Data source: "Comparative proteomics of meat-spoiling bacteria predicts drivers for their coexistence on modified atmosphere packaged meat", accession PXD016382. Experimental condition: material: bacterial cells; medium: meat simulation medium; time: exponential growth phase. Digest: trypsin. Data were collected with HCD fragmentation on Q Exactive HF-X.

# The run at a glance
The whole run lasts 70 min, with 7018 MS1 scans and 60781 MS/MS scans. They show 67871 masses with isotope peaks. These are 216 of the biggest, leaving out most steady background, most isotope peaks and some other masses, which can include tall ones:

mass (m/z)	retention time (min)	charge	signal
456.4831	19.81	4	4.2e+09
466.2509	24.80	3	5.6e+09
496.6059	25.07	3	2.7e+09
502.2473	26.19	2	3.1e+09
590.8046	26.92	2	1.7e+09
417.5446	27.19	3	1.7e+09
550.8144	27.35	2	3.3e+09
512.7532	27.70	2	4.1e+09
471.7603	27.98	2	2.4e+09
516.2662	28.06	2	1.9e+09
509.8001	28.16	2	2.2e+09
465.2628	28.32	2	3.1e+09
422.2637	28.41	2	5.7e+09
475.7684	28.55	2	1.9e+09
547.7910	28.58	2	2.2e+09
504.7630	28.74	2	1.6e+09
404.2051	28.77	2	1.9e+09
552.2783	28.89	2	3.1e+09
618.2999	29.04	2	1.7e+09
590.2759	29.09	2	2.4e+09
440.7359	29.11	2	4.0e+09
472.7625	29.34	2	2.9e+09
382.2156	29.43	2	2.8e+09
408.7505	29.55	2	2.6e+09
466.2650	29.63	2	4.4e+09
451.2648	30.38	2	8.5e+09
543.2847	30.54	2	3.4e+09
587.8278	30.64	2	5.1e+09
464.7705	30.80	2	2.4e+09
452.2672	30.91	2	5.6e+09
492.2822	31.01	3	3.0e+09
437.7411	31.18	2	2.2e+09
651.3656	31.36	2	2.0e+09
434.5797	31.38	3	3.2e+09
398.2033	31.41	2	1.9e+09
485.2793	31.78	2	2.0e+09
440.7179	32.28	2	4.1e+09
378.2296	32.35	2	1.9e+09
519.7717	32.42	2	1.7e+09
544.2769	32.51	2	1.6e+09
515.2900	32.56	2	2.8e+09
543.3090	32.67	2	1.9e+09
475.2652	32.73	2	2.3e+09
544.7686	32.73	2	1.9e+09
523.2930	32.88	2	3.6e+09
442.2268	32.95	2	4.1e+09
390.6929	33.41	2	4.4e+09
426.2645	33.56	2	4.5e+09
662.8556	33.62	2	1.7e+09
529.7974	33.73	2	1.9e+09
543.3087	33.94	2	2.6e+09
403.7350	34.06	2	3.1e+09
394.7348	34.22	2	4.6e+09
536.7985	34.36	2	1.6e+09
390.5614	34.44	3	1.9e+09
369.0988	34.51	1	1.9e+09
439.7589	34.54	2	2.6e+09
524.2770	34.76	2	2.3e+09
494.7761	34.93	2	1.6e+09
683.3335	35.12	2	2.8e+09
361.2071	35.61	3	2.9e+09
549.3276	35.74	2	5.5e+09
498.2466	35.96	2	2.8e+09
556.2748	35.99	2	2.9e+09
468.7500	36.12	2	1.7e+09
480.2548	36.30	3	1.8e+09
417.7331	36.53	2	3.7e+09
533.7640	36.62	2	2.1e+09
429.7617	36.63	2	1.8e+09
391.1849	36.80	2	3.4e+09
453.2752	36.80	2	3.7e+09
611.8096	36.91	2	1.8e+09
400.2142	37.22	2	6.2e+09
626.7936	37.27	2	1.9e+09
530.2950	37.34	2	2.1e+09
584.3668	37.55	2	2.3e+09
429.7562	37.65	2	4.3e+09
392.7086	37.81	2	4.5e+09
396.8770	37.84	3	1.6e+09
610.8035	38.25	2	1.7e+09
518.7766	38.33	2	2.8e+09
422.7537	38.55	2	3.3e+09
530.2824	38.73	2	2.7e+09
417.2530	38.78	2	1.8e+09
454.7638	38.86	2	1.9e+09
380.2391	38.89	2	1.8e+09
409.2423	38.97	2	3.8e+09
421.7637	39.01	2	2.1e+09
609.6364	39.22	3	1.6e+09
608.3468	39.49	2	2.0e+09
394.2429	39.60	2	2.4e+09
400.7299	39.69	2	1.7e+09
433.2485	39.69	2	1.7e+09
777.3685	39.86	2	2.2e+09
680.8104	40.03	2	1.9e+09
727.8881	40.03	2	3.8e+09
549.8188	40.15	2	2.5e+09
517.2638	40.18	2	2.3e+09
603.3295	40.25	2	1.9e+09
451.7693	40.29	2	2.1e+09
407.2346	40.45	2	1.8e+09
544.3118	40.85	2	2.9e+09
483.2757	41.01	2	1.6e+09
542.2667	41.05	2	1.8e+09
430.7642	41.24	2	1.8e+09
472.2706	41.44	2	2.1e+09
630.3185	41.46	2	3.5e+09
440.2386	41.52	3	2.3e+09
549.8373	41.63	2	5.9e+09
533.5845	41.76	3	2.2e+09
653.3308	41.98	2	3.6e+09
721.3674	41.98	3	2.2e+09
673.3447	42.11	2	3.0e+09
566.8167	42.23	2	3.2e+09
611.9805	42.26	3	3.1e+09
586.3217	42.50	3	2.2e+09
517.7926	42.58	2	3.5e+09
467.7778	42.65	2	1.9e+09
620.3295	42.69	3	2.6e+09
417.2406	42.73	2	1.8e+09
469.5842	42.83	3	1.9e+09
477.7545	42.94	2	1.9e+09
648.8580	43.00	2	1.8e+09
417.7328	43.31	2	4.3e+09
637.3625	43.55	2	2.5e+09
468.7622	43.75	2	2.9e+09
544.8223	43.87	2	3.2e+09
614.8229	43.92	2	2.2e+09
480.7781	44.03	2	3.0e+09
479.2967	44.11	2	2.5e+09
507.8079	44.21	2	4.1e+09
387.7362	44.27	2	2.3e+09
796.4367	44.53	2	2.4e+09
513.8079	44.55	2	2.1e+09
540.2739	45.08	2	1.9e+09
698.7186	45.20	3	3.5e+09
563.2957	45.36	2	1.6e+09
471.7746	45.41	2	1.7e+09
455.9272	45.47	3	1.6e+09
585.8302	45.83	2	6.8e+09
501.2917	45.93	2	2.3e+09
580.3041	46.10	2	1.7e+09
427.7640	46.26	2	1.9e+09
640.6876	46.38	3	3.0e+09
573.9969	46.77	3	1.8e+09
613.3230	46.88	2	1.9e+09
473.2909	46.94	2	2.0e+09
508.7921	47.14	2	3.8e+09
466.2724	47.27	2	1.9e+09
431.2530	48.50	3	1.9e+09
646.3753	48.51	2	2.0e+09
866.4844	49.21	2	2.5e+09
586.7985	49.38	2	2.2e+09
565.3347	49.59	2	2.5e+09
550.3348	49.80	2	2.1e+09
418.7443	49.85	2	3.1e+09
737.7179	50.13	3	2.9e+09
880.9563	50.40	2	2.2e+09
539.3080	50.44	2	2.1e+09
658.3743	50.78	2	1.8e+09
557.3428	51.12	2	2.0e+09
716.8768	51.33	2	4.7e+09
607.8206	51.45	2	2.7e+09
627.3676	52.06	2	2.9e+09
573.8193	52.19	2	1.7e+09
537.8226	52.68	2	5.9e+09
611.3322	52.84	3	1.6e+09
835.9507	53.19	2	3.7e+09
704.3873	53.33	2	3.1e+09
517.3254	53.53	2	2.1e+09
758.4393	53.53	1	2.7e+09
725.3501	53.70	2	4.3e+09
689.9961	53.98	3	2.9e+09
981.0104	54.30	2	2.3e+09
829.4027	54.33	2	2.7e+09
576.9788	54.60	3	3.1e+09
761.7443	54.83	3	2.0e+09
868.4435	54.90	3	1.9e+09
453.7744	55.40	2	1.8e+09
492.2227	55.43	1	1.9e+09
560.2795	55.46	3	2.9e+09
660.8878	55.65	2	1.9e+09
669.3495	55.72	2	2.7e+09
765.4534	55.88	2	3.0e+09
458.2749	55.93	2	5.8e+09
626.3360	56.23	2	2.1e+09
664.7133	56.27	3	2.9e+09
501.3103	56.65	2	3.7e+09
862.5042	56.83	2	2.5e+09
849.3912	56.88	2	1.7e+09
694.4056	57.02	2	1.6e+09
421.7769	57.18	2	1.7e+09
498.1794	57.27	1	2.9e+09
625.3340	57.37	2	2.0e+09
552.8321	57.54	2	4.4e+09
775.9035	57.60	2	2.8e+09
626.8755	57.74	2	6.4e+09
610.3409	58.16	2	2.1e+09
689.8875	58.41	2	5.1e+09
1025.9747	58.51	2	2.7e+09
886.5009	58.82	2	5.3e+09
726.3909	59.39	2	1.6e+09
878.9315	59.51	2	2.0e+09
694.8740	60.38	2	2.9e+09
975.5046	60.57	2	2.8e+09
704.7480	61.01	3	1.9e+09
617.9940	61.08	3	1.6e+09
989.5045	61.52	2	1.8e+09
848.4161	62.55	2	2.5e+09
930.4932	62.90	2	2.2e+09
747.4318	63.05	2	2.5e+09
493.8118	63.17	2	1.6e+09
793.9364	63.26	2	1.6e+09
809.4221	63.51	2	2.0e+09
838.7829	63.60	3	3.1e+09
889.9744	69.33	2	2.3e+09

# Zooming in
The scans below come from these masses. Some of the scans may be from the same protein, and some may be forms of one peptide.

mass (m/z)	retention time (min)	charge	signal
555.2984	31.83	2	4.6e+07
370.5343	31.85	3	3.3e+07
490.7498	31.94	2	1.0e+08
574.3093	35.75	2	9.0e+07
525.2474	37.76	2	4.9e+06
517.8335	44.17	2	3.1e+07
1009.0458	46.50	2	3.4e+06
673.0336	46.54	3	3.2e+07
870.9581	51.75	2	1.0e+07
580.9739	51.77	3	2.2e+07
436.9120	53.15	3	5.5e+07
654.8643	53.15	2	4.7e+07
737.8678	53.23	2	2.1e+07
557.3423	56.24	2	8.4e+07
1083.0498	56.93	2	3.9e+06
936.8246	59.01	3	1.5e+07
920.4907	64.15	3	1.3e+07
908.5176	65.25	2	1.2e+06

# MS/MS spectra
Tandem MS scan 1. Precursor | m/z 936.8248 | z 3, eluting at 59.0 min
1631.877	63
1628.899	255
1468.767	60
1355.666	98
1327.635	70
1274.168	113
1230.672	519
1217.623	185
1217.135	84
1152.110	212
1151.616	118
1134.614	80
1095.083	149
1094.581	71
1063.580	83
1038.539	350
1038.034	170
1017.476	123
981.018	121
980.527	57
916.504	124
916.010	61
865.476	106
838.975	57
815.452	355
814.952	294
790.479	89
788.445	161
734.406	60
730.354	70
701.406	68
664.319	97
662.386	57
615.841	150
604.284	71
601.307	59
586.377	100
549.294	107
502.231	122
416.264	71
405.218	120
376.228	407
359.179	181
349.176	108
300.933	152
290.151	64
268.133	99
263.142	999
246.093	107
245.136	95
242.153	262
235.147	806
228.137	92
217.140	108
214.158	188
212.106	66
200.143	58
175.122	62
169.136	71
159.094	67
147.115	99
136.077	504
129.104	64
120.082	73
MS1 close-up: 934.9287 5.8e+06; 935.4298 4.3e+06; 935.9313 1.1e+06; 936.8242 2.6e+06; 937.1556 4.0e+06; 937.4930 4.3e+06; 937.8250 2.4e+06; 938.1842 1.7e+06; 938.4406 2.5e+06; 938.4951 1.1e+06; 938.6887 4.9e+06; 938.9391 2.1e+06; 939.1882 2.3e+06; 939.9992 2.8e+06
Peptide call: YVIMNLDETTPSTLPDLDKLSLSDK
Confidence: confident
From: Valine--tRNA ligase (valS, A0AB35FX62)
Peaks accounted for:
- 129.10: y1-H2O
- 136.08: Imm-Y
- 147.12: y1
- 200.14: int NL-CO
- 217.14: int IM-CO
- 228.14: int NL
- 235.15: a2
- 245.14: int IM
- 246.09: int MN
- 263.14: b2
- 349.18: y3
- 359.18: int IMN
- 376.23: b3
- 549.29: y5
- 604.28: b5-NH3
- 615.84: y11++
- 662.39: y6
- 734.41: b6
- 790.48: y7
- 814.95: y15++
- 815.45: y15++ isotope
- 865.48: y16++
- 916.01: y17++
- 916.50: y17++ isotope
- 980.53: y18++
- 1038.03: y19++
- 1038.54: y19++ isotope
- 1094.58: y20++
- 1095.08: y20++ isotope
- 1230.67: y11
- 1274.17: b23++
- 1628.90: y15

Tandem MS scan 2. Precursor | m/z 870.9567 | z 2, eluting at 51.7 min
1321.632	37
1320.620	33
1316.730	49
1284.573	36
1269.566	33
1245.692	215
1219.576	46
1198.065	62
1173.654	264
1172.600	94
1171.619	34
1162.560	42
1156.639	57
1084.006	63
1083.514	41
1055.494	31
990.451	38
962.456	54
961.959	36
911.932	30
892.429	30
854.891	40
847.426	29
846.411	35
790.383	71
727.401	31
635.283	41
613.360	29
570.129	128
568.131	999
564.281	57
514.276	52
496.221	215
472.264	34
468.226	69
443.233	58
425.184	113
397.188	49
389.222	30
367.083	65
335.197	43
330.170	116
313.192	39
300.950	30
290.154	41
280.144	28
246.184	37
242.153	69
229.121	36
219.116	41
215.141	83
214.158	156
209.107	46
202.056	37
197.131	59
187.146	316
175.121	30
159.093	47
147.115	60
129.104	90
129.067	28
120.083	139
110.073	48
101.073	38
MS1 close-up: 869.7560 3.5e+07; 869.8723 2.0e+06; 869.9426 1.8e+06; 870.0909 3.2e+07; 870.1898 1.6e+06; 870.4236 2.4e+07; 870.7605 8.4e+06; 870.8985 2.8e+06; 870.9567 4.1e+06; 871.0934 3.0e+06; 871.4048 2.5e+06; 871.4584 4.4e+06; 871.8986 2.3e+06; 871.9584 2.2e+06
Peptide call: SEAHAPMSTEIDLLVK
Confidence: probable
From: Valine--tRNA ligase (valS, A0AB35FX62)
Peaks accounted for:
- 110.07: Imm-H
- 129.10: y1-H2O
- 147.12: y1
- 246.18: y2
- 397.19: a4
- 425.18: b4
- 468.23: a5
- 496.22: b5
- 635.28: b12++
- 727.40: y13++
- 1245.69: y11
- 1269.57: b12
- 1316.73: y12

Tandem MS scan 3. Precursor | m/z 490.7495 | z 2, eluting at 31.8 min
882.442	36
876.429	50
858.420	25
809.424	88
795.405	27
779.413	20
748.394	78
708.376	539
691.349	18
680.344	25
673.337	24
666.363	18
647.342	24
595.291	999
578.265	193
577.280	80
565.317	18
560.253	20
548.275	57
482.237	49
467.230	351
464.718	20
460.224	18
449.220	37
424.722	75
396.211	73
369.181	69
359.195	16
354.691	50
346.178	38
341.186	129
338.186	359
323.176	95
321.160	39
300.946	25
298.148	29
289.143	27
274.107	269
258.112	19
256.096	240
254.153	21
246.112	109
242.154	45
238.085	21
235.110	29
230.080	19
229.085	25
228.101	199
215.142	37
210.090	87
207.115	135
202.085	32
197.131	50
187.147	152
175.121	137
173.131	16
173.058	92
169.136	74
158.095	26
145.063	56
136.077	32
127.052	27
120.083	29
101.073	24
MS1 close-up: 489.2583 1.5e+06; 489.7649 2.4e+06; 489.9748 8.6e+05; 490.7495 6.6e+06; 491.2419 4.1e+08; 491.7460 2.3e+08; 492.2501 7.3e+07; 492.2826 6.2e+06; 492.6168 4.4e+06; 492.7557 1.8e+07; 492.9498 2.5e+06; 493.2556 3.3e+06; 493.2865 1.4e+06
Peptide call: SNVDYINR
Confidence: probable
From: Valine--tRNA ligase (valS, A0AB35FX62)
Peaks accounted for:
- 136.08: Imm-Y
- 158.10: y1-NH3
- 175.12: y1
- 202.09: b2
- 482.24: precursor-NH3++
- 565.32: y4
- 680.34: y5
- 779.41: y6
- 876.43: y7-NH3
Probably co-isolated: DGTLQEYR [z=2] - b2 173.06, b3 274.11, y2 338.19, y3 467.23, y4 595.29, y5 708.38, y6 809.42

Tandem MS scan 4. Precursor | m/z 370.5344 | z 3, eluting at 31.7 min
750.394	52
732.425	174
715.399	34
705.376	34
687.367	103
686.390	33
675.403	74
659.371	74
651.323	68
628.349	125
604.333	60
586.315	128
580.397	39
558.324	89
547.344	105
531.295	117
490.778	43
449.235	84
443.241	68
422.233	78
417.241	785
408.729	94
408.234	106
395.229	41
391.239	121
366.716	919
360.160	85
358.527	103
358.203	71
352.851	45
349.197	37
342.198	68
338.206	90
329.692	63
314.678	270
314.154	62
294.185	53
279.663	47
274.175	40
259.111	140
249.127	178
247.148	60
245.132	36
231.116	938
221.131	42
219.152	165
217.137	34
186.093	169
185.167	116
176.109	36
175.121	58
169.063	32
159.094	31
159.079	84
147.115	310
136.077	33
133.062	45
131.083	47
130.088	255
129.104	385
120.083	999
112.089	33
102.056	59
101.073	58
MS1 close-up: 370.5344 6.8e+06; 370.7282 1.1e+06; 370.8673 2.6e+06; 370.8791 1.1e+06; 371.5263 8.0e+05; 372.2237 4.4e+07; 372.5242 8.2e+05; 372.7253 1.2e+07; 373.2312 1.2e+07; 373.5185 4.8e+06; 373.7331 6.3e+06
Peptide call: EFTGQRPFK
Confidence: confident
From: Valine--tRNA ligase (valS, A0AB35FX62)
Peaks accounted for:
- 101.07: Imm-Q
- 102.06: a1
- 112.09: Imm-R-NH3
- 120.08: Imm-F
- 129.10: y1-H2O
- 130.09: y1-NH3
- 131.08: int TG-CO
- 147.12: y1
- 159.08: int TG
- 217.14: int PF-CO
- 245.13: int PF
- 249.13: a2
- 259.11: b2-H2O
- 274.18: y4++
- 294.19: y2
- 329.69: y5-NH3++
- 338.21: y5++
- 358.20: y6-NH3++
- 360.16: b3-H2O
- 366.72: y6++
- 391.24: y3
- 408.23: y7-H2O++
- 408.73: y7-NH3++
- 417.24: y7++
- 443.24: int TGQR
- 490.78: y8++
- 547.34: y4
- 675.40: y5
- 715.40: y6-NH3
- 732.43: y6

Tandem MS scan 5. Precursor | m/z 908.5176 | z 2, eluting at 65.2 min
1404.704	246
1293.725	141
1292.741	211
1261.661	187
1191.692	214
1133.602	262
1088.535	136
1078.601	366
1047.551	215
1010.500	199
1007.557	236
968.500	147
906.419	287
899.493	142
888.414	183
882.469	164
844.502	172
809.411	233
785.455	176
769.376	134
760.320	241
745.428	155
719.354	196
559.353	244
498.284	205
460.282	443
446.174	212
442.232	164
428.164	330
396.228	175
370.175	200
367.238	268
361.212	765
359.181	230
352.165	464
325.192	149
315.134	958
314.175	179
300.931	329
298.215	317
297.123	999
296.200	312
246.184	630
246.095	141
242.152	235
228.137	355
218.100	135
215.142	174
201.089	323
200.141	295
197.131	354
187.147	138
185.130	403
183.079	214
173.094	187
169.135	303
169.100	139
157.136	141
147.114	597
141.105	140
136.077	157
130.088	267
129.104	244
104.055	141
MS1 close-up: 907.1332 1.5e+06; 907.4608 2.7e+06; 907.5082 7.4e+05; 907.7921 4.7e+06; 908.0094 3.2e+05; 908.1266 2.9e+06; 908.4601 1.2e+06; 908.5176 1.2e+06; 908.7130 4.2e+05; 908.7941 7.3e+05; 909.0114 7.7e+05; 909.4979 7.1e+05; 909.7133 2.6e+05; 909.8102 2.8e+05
Peptide call: APVQQTLAYVLDQTLR
Confidence: probable
From: Valine--tRNA ligase (valS, A0AB35FX62)
Peaks accounted for:
- 136.08: Imm-Y
- 141.11: a2
- 169.10: b2
- 396.23: b4
- 745.43: y6
- 844.50: y7
- 1007.56: y8
- 1078.60: y9
- 1191.69: y10
- 1292.74: y11
Probably co-isolated: AELQIQAEAMTAALVEK [z=2] - y1 147.11, b2 201.09, b3 314.18, b4 442.23, y5 559.35, y11 1133.60, y12 1261.66

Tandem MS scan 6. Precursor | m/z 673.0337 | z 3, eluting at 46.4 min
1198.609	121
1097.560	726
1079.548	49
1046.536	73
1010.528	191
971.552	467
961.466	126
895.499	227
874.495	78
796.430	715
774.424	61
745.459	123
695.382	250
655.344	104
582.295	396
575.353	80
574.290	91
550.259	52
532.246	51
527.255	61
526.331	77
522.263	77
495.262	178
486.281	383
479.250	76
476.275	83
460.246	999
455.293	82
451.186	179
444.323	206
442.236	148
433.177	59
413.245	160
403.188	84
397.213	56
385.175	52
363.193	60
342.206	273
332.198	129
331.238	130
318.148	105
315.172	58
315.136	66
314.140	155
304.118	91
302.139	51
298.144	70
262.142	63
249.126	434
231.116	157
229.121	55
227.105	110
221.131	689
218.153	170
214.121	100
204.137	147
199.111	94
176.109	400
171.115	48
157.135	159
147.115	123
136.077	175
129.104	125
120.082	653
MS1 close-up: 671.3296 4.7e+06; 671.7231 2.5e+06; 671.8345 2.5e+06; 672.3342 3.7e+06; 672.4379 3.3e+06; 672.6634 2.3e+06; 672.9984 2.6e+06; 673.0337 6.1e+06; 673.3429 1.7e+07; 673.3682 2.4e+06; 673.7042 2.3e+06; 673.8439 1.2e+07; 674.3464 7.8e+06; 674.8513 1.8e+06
Peptide call: LGNDKFVNSAPEAVVLSEK
Confidence: probable
From: Valine--tRNA ligase (valS, A0AB35FX62)
Peaks accounted for:
- 120.08: Imm-F
- 129.10: y1-H2O
- 147.12: y1
- 171.12: b2
- 363.19: y3
- 476.28: y4
- 479.25: b9-H2O++
- 486.28: y9++
- 575.35: y5
- 745.46: y7
- 774.42: b7
- 874.50: y8
- 971.55: y9
- 1046.54: b10
Probably co-isolated: FTSDVTLSYQGK [z=2] - y2 204.14, b2 249.13, y3 332.20, b4 451.19, y4 495.26, b5 550.26, y5 582.30, y6 695.38, y7 796.43, y8 895.50, y9 1010.53, y10 1097.56, y11 1198.61

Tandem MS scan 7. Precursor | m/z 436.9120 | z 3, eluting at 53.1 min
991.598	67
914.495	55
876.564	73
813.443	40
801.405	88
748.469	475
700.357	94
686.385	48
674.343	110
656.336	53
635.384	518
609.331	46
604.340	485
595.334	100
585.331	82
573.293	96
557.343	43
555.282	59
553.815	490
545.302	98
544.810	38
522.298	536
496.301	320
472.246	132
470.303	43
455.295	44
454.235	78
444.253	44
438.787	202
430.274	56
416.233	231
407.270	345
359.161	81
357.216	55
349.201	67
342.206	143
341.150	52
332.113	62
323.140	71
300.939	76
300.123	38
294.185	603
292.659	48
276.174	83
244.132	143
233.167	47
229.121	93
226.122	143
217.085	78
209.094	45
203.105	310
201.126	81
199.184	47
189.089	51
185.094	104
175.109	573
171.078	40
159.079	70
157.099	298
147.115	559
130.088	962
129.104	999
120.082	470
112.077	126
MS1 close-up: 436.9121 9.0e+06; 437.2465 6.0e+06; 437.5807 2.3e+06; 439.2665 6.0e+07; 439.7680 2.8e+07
Peptide call: TTDDKLIDIFK
Confidence: confident
From: Valine--tRNA ligase (valS, A0AB35FX62)
Peaks accounted for:
- 120.08: Imm-F
- 129.10: y1-H2O
- 130.09: y1-NH3
- 147.12: y1
- 175.11: a2
- 185.09: b2-H2O
- 189.09: int TD-CO
- 201.13: int ID-CO
- 203.11: b2
- 217.09: int TD
- 229.12: int ID
- 244.13: int DK
- 276.17: y2-H2O
- 294.19: y2
- 300.12: b3-H2O
- 332.11: int TDD
- 342.21: int LID
- 357.22: int DKL
- 359.16: int DDK
- 407.27: y3
- 430.27: y7-NH3++
- 438.79: y7++
- 455.30: int LIDI
- 470.30: int DKLI
- 472.25: int DDKL
- 496.30: y8++
- 522.30: y4
- 544.81: y9-H2O++
- 545.30: y9-NH3++
- 553.82: y9++
- 573.29: b10-NH3++
- 595.33: y10-H2O++
- 604.34: y10++
- 635.38: y5
- 656.34: b6-H2O
- 674.34: b6
- 748.47: y6
- 876.56: y7
- 991.60: y8

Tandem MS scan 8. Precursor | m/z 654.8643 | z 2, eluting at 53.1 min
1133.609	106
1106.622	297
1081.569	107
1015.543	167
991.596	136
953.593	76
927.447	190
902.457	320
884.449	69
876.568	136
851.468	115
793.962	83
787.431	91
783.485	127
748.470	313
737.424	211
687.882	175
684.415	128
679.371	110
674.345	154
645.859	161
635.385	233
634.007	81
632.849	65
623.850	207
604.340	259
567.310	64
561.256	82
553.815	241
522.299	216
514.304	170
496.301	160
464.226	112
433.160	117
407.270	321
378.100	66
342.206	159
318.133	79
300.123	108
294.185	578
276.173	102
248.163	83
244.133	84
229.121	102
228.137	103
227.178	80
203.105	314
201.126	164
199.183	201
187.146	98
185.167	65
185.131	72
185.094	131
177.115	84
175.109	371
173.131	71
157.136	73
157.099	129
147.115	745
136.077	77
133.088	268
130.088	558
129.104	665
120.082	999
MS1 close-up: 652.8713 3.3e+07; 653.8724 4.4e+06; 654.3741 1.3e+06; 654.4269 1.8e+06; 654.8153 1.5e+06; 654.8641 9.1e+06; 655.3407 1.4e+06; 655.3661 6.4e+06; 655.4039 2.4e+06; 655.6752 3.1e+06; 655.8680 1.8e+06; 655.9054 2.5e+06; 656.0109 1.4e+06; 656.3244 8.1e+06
Same neutral mass as scan 7, at another charge and at about the same time. Recurring here: scan 7's y4, y5, y6, y7, y8, y8++, y9++ and y10++.
Peptide call: TTDDKLIDIFK
Confidence: confident
From: Valine--tRNA ligase (valS, A0AB35FX62)
Peaks accounted for:
- 120.08: Imm-F
- 129.10: y1-H2O
- 130.09: y1-NH3
- 147.12: y1
- 175.11: a2
- 185.09: b2-H2O
- 199.18: int LI-CO
- 201.13: int ID-CO
- 203.11: b2
- 227.18: int LI
- 229.12: int ID
- 244.13: int DK
- 276.17: y2-H2O
- 294.19: y2
- 300.12: b3-H2O
- 318.13: b3
- 342.21: int LID
- 407.27: y3
- 433.16: b4
- 496.30: y8++
- 522.30: y4
- 553.82: y9++
- 561.26: b5
- 604.34: y10++
- 635.39: y5
- 645.86: precursor-H2O++
- 674.35: b6
- 748.47: y6
- 787.43: b7
- 876.57: y7
- 884.45: b8-H2O
- 902.46: b8
- 991.60: y8
- 1015.54: b9
- 1106.62: y9

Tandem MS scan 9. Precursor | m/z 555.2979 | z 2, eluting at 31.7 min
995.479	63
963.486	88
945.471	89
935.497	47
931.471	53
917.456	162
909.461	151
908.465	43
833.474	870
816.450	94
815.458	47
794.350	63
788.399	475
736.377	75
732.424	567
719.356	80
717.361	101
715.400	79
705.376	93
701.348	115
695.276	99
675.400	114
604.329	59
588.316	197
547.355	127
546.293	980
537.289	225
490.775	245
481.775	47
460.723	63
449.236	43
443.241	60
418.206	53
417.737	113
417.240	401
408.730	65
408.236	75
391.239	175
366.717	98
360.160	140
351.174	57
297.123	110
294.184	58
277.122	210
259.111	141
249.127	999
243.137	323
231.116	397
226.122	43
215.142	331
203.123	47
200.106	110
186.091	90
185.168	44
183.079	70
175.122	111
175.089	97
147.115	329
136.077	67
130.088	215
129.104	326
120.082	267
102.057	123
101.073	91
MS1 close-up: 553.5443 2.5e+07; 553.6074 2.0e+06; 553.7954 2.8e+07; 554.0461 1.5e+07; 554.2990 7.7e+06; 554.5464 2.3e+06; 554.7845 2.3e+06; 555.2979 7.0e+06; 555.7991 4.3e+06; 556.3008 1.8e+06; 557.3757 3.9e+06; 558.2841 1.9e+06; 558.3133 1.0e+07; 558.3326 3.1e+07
The same neutral mass as scan 4, at another charge and at about the same time. The peaks in common include scan 4's y1, y2, y3, y5, y6, y6++, y7++ and y8++.
Peptide call: EFTGQRPFK
Confidence: confident
From: Valine--tRNA ligase (valS, A0AB35FX62)
Peaks accounted for:
- 101.07: Imm-Q
- 102.06: a1
- 120.08: Imm-F
- 129.10: y1-H2O
- 130.09: y1-NH3
- 147.12: y1
- 186.09: int GQ
- 249.13: a2
- 259.11: b2-H2O
- 277.12: b2
- 294.18: y2
- 351.17: b6-H2O++
- 360.16: b3-H2O
- 366.72: y6++
- 391.24: y3
- 408.24: y7-H2O++
- 408.73: y7-NH3++
- 417.24: y7++
- 443.24: int TGQR
- 481.78: y8-H2O++
- 490.78: y8++
- 546.29: precursor-H2O++
- 675.40: y5
- 701.35: b6-H2O
- 715.40: y6-NH3
- 719.36: b6
- 732.42: y6
- 815.46: y7-H2O
- 816.45: y7-NH3
- 833.47: y7
- 945.47: b8-H2O
- 963.49: b8

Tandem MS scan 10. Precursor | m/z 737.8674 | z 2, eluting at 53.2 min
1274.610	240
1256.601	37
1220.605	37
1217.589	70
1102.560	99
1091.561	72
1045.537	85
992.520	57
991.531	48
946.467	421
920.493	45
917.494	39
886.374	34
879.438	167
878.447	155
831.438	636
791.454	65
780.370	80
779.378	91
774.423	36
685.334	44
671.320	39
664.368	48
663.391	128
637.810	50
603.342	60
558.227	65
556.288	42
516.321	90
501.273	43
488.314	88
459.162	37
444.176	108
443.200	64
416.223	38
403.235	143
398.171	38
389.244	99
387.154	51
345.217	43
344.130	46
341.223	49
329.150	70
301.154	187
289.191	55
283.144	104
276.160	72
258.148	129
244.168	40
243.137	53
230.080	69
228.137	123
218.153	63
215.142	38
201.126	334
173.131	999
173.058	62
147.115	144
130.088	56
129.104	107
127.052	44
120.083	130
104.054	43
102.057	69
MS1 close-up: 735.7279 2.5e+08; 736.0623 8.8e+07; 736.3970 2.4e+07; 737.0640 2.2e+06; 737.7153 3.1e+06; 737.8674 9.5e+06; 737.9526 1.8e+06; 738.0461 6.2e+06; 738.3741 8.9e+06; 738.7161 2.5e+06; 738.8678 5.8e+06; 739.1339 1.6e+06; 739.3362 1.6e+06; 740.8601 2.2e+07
Peptide call: SLGN[Deamidated]GVDPMDVIEK
Confidence: confident
From: Valine--tRNA ligase (valS, A0AB35FX62)
Peaks accounted for:
- 102.06: Imm-E
- 104.05: Imm-M
- 129.10: y1-H2O
- 130.09: y1-NH3
- 147.12: y1
- 173.06: int GN[Deamidated]
- 173.13: a2
- 201.13: b2
- 215.14: int IE-CO
- 230.08: int GN[Deamidated]G
- 243.14: int IE
- 258.15: b3
- 276.16: y2
- 329.15: int GN[Deamidated]GV
- 344.13: int DPM
- 387.15: int N[Deamidated]GVD
- 389.24: y3
- 416.22: y7++
- 443.20: int VDPM
- 459.16: int DPMD
- 488.31: y4
- 556.29: int PMDVI
- 603.34: y5
- 637.81: y12++
- 685.33: int PMDVIE
- 831.44: y7
- 946.47: y8
- 1045.54: y9
- 1102.56: y10
- 1217.59: y11
- 1256.60: y12-H2O
- 1274.61: y12

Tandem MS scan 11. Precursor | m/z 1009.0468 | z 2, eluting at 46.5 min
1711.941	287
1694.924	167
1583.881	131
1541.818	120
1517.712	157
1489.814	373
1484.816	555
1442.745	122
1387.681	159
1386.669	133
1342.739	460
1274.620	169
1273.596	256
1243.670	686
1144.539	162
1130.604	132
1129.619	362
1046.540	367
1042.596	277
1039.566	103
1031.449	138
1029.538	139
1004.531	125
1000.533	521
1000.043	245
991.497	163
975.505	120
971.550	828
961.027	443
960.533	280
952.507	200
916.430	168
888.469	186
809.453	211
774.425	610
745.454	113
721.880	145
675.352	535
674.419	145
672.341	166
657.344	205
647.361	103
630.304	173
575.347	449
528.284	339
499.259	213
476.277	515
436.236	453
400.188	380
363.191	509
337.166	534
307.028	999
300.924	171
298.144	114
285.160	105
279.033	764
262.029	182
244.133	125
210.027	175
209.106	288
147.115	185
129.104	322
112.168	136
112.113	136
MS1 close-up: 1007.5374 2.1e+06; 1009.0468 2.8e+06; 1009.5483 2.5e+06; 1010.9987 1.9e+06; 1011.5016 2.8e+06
Same neutral mass as scan 6, in a different charge state and at about the same time. Recurring here: that scan's b7, b10, y1, y3, y4, y5, y7 and y9.
Peptide call: LGNDKFVNSAPEAVVLSEK
Confidence: confident
From: Valine--tRNA ligase (valS, A0AB35FX62)
Peaks accounted for:
- 129.10: y1-H2O
- 147.12: y1
- 244.13: int DK
- 285.16: b3
- 298.14: int APE
- 363.19: y3
- 400.19: b4
- 476.28: y4
- 528.28: b5
- 575.35: y5
- 647.36: a6
- 657.34: b6-H2O
- 672.34: b13++
- 674.42: y6
- 675.35: b6
- 721.88: b14++
- 745.45: y7
- 774.43: b7
- 809.45: y15++
- 888.47: b8
- 952.51: y18++
- 971.55: y9
- 975.51: b9
- 1000.04: precursor-H2O++
- 1000.53: precursor-NH3++
- 1042.60: y10
- 1046.54: b10
- 1129.62: y11
- 1243.67: y12
- 1342.74: y13
- 1442.75: b14
- 1489.81: y14
- 1541.82: b15

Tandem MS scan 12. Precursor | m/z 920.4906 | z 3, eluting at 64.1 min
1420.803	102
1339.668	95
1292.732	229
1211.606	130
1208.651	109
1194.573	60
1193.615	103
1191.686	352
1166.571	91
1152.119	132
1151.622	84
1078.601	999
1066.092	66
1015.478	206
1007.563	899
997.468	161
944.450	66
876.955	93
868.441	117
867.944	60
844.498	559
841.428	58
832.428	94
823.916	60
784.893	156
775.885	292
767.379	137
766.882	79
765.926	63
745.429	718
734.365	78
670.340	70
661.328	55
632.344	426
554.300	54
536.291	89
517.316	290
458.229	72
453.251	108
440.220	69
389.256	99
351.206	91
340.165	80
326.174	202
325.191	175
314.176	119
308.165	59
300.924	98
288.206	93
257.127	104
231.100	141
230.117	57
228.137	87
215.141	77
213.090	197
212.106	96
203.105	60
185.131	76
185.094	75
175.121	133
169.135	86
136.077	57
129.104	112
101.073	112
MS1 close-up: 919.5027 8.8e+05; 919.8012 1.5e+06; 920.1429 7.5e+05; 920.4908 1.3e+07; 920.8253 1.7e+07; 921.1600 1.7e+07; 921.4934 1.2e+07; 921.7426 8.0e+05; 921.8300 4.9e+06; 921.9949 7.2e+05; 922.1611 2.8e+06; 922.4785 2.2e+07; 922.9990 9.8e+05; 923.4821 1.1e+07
Compared with scan 5, the neutral mass is about 943.43 Da heavier. Shared peaks include scan 5's y6, y7, y8, y9, y10 and y11. Moved by the same mass: that scan's b4 to 1339.67 (b13 here).
Peptide call: ETLNGDADKAPVQQTLAYVLDQTLR
Confidence: confident
From: Valine--tRNA ligase (valS, A0AB35FX62)
Peaks accounted for:
- 101.07: Imm-Q
- 136.08: Imm-Y
- 175.12: y1
- 185.13: int LA
- 203.11: a2
- 212.11: int QT-H2O
- 213.09: b2-H2O
- 215.14: int TL
- 228.14: int LN
- 230.12: int QT
- 231.10: b2
- 257.13: int QQ
- 288.21: y2
- 308.17: y5-NH3++
- 325.19: int PVQ
- 326.17: b3-H2O
- 389.26: y3
- 440.22: b4-H2O
- 453.25: int PVQQ
- 458.23: b4
- 517.32: y4
- 554.30: int PVQQT
- 632.34: y5
- 661.33: b13-H2O++
- 670.34: b13++
- 734.37: b14++
- 745.43: y6
- 765.93: y13-H2O++
- 775.89: b15-H2O++
- 784.89: b15++
- 832.43: b16-H2O++
- 841.43: b16++
- 844.50: y7
- 867.94: b17-H2O++
- 868.44: b17-NH3++
- 876.96: b17++
- 944.45: b9
- 997.47: b10-H2O
- 1007.56: y8
- 1015.48: b10
- 1078.60: y9
- 1151.62: y21++
- 1152.12: y21++ isotope
- 1191.69: y10
- 1194.57: b12-NH3
- 1208.65: y22++
- 1211.61: b12
- 1292.73: y11
- 1339.67: b13
- 1420.80: y12

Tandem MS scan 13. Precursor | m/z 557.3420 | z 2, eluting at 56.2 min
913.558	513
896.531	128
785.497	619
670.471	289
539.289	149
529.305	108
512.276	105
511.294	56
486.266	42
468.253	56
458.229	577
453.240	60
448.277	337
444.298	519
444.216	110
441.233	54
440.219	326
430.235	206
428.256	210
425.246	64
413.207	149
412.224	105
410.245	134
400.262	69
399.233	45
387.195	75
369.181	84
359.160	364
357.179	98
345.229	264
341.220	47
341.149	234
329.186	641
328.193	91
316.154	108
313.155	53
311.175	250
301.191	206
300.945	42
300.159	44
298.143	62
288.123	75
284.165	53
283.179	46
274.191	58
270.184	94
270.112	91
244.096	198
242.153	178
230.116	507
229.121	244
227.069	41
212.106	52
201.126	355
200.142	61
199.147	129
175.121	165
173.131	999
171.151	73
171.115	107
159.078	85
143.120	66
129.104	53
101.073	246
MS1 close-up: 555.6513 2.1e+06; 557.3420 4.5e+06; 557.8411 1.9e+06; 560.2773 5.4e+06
Peptide call: SLQDLIVAVR
Confidence: confident
From: Valine--tRNA ligase (valS, A0AB35FX62)
Peaks accounted for:
- 101.07: Imm-Q
- 143.12: int VA-CO
- 171.12: int VA
- 173.13: a2
- 175.12: y1
- 201.13: b2
- 229.12: int DL
- 242.15: int LQ
- 244.10: int QD
- 270.18: int VAV
- 274.19: y2
- 301.19: a3
- 311.18: b3-H2O
- 329.19: b3
- 345.23: y3
- 357.18: int LQD
- 444.22: b4
- 444.30: y4
- 448.28: y8-H2O++
- 539.29: b5-H2O
- 670.47: y6
- 785.50: y7
- 896.53: y8-NH3
- 913.56: y8

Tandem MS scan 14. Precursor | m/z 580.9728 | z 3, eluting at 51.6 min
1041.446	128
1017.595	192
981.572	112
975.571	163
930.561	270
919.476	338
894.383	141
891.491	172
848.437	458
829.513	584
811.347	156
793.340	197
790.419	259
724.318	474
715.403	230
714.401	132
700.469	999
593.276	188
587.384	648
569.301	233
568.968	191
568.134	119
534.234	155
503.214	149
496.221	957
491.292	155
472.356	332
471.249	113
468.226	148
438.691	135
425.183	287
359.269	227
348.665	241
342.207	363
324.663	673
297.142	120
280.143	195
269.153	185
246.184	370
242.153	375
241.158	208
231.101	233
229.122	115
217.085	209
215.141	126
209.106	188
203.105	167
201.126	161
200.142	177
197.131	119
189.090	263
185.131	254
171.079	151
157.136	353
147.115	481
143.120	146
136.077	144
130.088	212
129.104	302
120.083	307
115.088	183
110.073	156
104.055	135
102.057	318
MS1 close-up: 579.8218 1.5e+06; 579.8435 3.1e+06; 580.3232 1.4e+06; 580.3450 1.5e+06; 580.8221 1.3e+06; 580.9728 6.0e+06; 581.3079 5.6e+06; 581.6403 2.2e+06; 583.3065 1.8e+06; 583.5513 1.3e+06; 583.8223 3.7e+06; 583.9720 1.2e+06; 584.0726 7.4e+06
Same neutral mass as scan 2, at another charge and at about the same time. Shared peaks include scan 2's b4, b5, y1 and y2.
Peptide call: SEAHAPMSTEIDLLVK
Confidence: confident
From: Valine--tRNA ligase (valS, A0AB35FX62)
Peaks accounted for:
- 102.06: Imm-E
- 104.06: Imm-M
- 110.07: Imm-H
- 129.10: y1-H2O
- 130.09: y1-NH3
- 147.12: y1
- 189.09: a2
- 201.13: int ID-CO
- 203.11: int TE-CO
- 209.11: int AH
- 217.09: b2
- 229.12: int ID
- 231.10: int TE
- 246.18: y2
- 280.14: int AHA
- 297.14: b6++
- 342.21: int IDL
- 359.27: y3
- 425.18: b4
- 468.23: a5
- 471.25: int EIDL
- 472.36: y4
- 496.22: b5
- 587.38: y5
- 593.28: b6
- 700.47: y6
- 724.32: b7
- 793.34: b8-H2O
- 811.35: b8
- 829.51: y7
- 894.38: b9-H2O
- 930.56: y8
- 1017.60: y9
- 1041.45: b10

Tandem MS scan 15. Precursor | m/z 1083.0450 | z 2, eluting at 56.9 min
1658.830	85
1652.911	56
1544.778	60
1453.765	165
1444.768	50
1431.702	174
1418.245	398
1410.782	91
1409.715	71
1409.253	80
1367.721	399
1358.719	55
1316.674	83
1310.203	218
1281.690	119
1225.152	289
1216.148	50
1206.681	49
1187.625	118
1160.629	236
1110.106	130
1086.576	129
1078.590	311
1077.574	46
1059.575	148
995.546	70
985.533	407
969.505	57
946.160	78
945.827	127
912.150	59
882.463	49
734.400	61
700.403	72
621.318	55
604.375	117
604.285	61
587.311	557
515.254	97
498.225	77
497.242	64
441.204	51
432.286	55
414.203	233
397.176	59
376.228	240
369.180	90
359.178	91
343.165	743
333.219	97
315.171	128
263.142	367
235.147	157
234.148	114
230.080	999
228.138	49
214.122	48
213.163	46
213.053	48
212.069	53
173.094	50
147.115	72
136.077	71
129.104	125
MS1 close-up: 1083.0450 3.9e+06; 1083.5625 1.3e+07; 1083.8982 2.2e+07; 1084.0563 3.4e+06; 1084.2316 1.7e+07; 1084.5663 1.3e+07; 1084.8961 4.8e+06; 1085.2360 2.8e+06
Compared with scan 1, the neutral mass is about 643.38 Da lighter. Shared peaks include that scan's b2, b3, b6 and y1. Moved by the same mass: that scan's y15 to 985.53 (y9 here).
Peptide call: YVIMNLDETTPSTLPDLDK
Confidence: probable
From: Valine--tRNA ligase (valS, A0AB35FX62)
Peaks accounted for:
- 129.10: y1-H2O
- 136.08: Imm-Y
- 147.12: y1
- 235.15: a2
- 263.14: b2
- 359.18: int IMN
- 376.23: b3
- 441.20: int PDLD
- 587.31: y5
- 604.29: b5-NH3
- 621.32: b5
- 734.40: b6
- 985.53: y9
- 1086.58: y10
- 1187.63: y11
- 1316.67: y12
- 1431.70: y13
- 1544.78: y14
- 1658.83: y15
Probably co-isolated: DNLATNGIETTGASHILEGFKPVYDATVVSK [z=3] - b2 230.08, y2 234.15, y3 333.22, b3 343.17, b4 414.20, y4 432.29, b5 515.25, y6 604.38, y8 882.46, y10 1078.59, y11 1206.68, y13 1410.78, y15 1652.91

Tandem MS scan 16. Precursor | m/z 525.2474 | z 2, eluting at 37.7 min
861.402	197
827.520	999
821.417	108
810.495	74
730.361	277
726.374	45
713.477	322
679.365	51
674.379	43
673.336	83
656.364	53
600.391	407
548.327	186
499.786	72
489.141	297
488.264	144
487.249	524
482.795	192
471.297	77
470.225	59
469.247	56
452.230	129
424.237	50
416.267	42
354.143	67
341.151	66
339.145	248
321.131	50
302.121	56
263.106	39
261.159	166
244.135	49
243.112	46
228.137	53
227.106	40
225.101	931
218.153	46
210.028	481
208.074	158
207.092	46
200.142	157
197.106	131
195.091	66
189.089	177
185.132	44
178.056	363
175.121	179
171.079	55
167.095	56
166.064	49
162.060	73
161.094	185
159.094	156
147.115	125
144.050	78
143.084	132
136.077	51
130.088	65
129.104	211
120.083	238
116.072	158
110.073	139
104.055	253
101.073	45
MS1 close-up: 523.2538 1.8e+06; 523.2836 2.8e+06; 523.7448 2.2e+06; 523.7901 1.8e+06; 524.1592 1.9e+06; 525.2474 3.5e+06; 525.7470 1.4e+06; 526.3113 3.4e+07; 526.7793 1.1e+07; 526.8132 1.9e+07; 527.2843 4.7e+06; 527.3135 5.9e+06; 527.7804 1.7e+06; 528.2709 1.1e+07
Peptide call: STMGWPENK
Confidence: confident
From: Valine--tRNA ligase (valS, A0AB35FX62)
Peaks accounted for:
- 104.06: Imm-M
- 129.10: y1-H2O
- 130.09: y1-NH3
- 147.12: y1
- 159.09: Imm-W
- 161.09: a2
- 171.08: b2-H2O
- 189.09: b2
- 244.14: y4++
- 261.16: y2
- 302.12: b3-H2O
- 341.15: int PEN
- 469.25: y4-H2O
- 673.34: y5
- 730.36: y6
- 861.40: y7

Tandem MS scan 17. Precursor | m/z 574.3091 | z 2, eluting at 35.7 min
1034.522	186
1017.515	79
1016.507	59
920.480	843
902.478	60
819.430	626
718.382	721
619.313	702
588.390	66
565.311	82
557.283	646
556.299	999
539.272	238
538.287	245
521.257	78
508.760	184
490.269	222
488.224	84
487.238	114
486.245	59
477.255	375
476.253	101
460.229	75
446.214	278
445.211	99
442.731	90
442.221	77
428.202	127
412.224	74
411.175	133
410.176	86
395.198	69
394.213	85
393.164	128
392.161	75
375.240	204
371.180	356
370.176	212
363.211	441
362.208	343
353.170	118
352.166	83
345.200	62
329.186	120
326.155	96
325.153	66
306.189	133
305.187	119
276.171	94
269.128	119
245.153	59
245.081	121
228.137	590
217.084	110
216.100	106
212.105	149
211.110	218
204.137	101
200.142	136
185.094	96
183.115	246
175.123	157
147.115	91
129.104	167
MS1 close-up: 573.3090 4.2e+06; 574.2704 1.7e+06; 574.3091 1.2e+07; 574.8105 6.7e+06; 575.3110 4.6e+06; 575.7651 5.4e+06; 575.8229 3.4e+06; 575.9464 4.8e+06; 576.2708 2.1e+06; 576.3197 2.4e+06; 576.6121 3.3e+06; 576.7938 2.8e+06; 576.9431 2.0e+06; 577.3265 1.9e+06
Peptide call: LNTTVEDVTR
Confidence: confident
From: Valine--tRNA ligase (valS, A0AB35FX62)
Peaks accounted for:
- 175.12: y1
- 200.14: a2
- 211.11: b2-NH3
- 228.14: b2
- 276.17: y2
- 329.19: b3
- 375.24: y3
- 412.22: b4-H2O
- 490.27: y4
- 508.76: y9-H2O++
- 619.31: y5
- 718.38: y6
- 819.43: y7
- 902.48: y8-H2O
- 920.48: y8
- 1016.51: y9-H2O
- 1034.52: y9

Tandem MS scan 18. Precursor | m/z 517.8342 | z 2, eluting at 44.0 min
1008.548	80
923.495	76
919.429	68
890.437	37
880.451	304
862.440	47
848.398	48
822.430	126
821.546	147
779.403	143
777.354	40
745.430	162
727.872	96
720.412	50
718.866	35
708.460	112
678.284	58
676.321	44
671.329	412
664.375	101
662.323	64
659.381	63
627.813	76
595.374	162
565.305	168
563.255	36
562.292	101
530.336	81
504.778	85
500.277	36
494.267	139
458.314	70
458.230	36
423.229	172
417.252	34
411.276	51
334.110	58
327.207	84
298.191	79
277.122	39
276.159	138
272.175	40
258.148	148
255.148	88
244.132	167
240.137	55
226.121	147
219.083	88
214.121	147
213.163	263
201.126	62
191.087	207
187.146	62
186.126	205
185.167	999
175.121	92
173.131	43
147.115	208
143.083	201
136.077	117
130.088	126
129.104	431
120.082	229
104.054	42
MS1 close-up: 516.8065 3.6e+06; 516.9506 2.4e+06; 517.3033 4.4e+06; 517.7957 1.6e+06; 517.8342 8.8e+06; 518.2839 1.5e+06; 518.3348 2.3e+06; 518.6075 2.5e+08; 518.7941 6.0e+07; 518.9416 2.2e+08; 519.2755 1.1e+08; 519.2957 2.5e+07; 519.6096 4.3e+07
Peptide call: NVLIHGLIR
Confidence: probable
From: Valine--tRNA ligase (valS, A0AB35FX62)
Peaks accounted for:
- 175.12: y1
- 186.13: a2
- 214.12: b2
- 298.19: y5++
- 327.21: b3
- 411.28: y7++
- 458.31: y4
- 595.37: y5
- 708.46: y6
- 821.55: y7
Probably co-isolated: VLSMDKTDVAAFEK [z=3] - y1 147.12, b2 213.16, y2 276.16, y3 423.23, y4 494.27, y5 565.31, y6 664.38, y7 779.40, y8 880.45, b8 890.44, y9 1008.55

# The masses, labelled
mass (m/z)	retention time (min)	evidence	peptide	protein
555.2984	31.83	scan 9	EFTGQRPFK	valS
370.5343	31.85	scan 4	EFTGQRPFK	valS
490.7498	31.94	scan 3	SNVDYINR	valS
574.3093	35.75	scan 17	LNTTVEDVTR	valS
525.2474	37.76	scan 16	STMGWPENK	valS
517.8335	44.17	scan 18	NVLIHGLIR	valS
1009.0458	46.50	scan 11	LGNDKFVNSAPEAVVLSEK	valS
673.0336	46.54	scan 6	LGNDKFVNSAPEAVVLSEK	valS
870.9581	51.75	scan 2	SEAHAPMSTEIDLLVK	valS
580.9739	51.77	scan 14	SEAHAPMSTEIDLLVK	valS
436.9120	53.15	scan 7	TTDDKLIDIFK	valS
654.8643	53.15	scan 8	TTDDKLIDIFK	valS
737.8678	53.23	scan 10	SLGN[Deamidated]GVDPMDVIEK	valS
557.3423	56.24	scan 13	SLQDLIVAVR	valS
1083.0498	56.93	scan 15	YVIMNLDETTPSTLPDLDK	valS
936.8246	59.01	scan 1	YVIMNLDETTPSTLPDLDKLSLSDK	valS
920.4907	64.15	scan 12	ETLNGDADKAPVQQTLAYVLDQTLR	valS
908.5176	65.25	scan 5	APVQQTLAYVLDQTLR	valS

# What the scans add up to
- Scans 1, 2, 3, 4, 5, 6, 7, 8, 9, 10, 11, 12, 13, 14, 15, 16, 17 and 18: 14 peptides of Valine--tRNA ligase (valS, A0AB35FX62). These scans cover residues 472-480, 513-530, 540-553, 596-620, 626-635, 667-691, 741-750, 754-788 and 852-870 of its 894 residues.